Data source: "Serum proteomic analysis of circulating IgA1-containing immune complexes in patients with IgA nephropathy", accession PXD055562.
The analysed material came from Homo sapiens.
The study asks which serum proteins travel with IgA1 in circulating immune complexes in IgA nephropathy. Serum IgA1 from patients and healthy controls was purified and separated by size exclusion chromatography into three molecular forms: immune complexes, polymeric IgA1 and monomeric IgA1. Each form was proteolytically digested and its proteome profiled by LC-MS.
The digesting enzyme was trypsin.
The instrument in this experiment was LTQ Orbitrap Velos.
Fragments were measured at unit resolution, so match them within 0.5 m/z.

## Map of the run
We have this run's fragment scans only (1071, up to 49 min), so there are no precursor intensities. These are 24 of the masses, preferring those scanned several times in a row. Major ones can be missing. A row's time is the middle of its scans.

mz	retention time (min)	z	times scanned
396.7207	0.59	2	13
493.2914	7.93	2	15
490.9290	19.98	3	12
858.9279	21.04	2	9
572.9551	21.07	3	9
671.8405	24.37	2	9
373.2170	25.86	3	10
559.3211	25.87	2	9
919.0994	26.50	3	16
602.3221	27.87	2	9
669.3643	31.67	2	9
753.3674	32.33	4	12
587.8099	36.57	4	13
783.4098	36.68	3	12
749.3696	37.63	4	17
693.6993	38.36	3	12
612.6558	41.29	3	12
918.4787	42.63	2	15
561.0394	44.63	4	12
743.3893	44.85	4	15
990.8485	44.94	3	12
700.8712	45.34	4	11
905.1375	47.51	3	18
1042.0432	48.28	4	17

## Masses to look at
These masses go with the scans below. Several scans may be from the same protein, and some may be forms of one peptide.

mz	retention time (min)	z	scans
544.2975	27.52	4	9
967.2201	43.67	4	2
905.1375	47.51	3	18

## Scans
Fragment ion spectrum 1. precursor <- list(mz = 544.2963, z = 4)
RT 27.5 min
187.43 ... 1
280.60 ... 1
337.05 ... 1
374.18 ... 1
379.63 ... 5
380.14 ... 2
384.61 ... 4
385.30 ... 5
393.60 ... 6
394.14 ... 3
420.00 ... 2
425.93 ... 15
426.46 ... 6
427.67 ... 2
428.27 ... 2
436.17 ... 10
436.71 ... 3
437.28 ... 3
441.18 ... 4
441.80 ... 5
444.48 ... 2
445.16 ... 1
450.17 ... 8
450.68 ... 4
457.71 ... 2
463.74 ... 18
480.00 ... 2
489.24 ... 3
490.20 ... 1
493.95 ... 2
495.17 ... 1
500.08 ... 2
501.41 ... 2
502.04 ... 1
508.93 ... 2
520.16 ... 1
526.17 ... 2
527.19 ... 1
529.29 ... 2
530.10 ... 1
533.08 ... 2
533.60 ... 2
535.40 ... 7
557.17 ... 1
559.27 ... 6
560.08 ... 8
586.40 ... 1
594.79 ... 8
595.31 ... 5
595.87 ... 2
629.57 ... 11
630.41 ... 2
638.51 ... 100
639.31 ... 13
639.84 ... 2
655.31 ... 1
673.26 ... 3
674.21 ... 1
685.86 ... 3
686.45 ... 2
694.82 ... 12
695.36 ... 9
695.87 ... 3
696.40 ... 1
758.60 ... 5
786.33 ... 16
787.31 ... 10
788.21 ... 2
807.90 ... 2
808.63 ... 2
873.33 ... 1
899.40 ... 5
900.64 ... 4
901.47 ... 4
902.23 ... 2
Best hit: PEFVLSLLEKMQTQEILR - 90%
Source protein: Isoform 9 of Long-chain-fatty-acid--CoA ligase 6 (ACSL6, Q9UKU0-9)
Marked peaks: 425.93 (y10^3+); 450.17 (b8^2+); 463.74 (y11^3+); 629.57 (y10-H2O^2+); 638.51 (y10^2+); 673.26 (b6); 674.21 (b6 isotope); 694.82 (y11^2+); 786.33 (b7); 787.31 (b7 isotope); 899.40 (b8)

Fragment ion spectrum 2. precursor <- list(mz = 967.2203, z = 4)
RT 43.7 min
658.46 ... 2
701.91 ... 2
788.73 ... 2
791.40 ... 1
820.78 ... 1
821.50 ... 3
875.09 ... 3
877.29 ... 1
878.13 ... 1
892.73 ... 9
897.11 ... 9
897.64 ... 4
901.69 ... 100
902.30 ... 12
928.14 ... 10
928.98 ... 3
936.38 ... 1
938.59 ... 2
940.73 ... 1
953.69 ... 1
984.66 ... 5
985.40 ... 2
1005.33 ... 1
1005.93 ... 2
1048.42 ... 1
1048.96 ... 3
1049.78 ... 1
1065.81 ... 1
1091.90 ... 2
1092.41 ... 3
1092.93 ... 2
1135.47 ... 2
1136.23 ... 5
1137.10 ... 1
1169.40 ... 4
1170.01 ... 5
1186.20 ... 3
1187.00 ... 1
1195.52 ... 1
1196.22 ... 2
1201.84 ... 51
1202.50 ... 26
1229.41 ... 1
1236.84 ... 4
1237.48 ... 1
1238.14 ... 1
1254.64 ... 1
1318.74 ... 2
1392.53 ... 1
Best hit: NFPPSQDASGDLYTTSSQLTLPATQCLAGKSVTCHVK - 90%
Source protein: Immunoglobulin heavy constant alpha 1 (IGHA1, P01876)
Marked peaks: 901.69 (y8); 1170.01 (y34^3+); 1202.50 (y35^3+)

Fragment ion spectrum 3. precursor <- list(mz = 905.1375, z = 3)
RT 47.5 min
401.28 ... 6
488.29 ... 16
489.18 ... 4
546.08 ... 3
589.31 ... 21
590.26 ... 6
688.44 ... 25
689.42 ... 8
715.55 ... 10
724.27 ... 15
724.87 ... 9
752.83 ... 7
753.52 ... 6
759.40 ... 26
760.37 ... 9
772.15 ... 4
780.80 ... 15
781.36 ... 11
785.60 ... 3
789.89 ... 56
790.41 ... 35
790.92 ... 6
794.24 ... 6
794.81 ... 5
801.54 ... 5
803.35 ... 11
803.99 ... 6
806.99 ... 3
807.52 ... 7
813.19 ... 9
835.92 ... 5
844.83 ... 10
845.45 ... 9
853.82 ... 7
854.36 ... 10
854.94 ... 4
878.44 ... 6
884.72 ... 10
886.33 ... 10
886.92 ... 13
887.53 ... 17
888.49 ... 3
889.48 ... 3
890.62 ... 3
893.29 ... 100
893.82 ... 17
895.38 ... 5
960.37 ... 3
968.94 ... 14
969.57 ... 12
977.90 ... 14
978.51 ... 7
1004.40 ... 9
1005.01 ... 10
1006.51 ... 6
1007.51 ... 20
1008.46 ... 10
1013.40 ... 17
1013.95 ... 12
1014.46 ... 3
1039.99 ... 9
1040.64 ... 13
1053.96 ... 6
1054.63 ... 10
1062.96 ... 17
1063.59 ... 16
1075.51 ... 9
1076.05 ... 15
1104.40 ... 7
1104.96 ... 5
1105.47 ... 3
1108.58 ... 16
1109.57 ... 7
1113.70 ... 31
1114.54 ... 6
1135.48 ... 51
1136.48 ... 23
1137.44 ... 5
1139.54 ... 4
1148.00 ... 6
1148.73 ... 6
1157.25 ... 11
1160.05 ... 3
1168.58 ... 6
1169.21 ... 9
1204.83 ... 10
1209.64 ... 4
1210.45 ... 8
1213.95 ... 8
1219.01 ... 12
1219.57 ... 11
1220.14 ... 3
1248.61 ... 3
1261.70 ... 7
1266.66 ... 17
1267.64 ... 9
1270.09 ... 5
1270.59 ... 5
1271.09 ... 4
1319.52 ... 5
Best hit: YLTWASRQEPSQGTTTFAVTSILR - 99%
Source protein: Immunoglobulin heavy constant alpha 1 (IGHA1, P01876)
Marked peaks: 401.28 (y3); 488.29 (y4); 489.18 (y4 isotope); 589.31 (y5); 590.26 (y5 isotope); 688.44 (y6); 689.42 (y6 isotope); 724.27 (b12^2+); 752.83 (b13^2+); 759.40 (y7); 760.37 (y7 isotope); 789.89 (y15^2+); 803.35 (b14^2+); 853.82 (b15^2+); 878.44 (b7); 889.48 (y8-NH3); 968.94 (b17-H2O^2+); 977.90 (b17^2+); 1004.40 (b18-H2O^2+); 1006.51 (b8); 1007.51 (y9); 1008.46 (y9 isotope); 1013.40 (b18^2+); 1039.99 (y19^2+); 1062.96 (b19^2+); 1076.05 (y20^2+); 1108.58 (y10); 1109.57 (y10 isotope); 1113.70 (b20^2+); 1135.48 (b9); 1136.48 (b9 isotope); 1157.25 (b21^2+); 1168.58 (y21^2+); 1209.64 (y11); 1219.01 (y22^2+); 1248.61 (y12-H2O); 1266.66 (y12); 1267.64 (y12 isotope); 1270.09 (b23^2+); 1319.52 (b11)

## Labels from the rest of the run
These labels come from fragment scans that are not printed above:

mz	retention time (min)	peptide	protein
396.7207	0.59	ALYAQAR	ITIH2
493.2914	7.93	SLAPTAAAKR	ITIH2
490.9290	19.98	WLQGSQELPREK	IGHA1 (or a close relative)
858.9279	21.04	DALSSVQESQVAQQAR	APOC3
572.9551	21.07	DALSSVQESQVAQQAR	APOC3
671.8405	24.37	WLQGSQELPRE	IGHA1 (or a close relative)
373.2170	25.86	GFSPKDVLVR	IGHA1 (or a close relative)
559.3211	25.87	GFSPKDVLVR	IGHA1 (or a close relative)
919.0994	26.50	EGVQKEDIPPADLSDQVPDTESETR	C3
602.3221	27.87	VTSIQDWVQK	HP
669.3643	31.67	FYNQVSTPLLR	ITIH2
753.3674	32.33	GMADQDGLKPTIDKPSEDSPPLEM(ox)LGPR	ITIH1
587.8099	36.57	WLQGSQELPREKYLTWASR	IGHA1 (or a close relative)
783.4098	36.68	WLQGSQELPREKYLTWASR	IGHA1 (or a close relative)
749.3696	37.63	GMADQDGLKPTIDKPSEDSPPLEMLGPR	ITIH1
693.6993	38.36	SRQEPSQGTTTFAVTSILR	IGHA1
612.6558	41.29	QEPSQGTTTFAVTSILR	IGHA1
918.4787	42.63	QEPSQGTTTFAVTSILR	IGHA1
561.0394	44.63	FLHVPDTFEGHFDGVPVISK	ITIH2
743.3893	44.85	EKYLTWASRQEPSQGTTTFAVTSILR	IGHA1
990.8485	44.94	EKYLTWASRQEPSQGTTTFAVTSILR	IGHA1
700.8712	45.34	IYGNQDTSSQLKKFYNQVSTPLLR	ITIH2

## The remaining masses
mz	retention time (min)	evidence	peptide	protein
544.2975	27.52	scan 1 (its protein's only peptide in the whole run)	PEFVLSLLEKMQTQEILR	ACSL6 (rests on one peptide)
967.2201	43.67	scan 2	NFPPSQDASGDLYTTSSQLTLPATQCLAGKSVTCHVK	IGHA1
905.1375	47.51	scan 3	YLTWASRQEPSQGTTTFAVTSILR	IGHA1
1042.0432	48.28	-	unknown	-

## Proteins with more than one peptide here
- Scans 2 and 3: 2 peptides of Immunoglobulin heavy constant alpha 1 (IGHA1, P01876). These scans cover residues 52-88 and 276-299 of its 398 residues.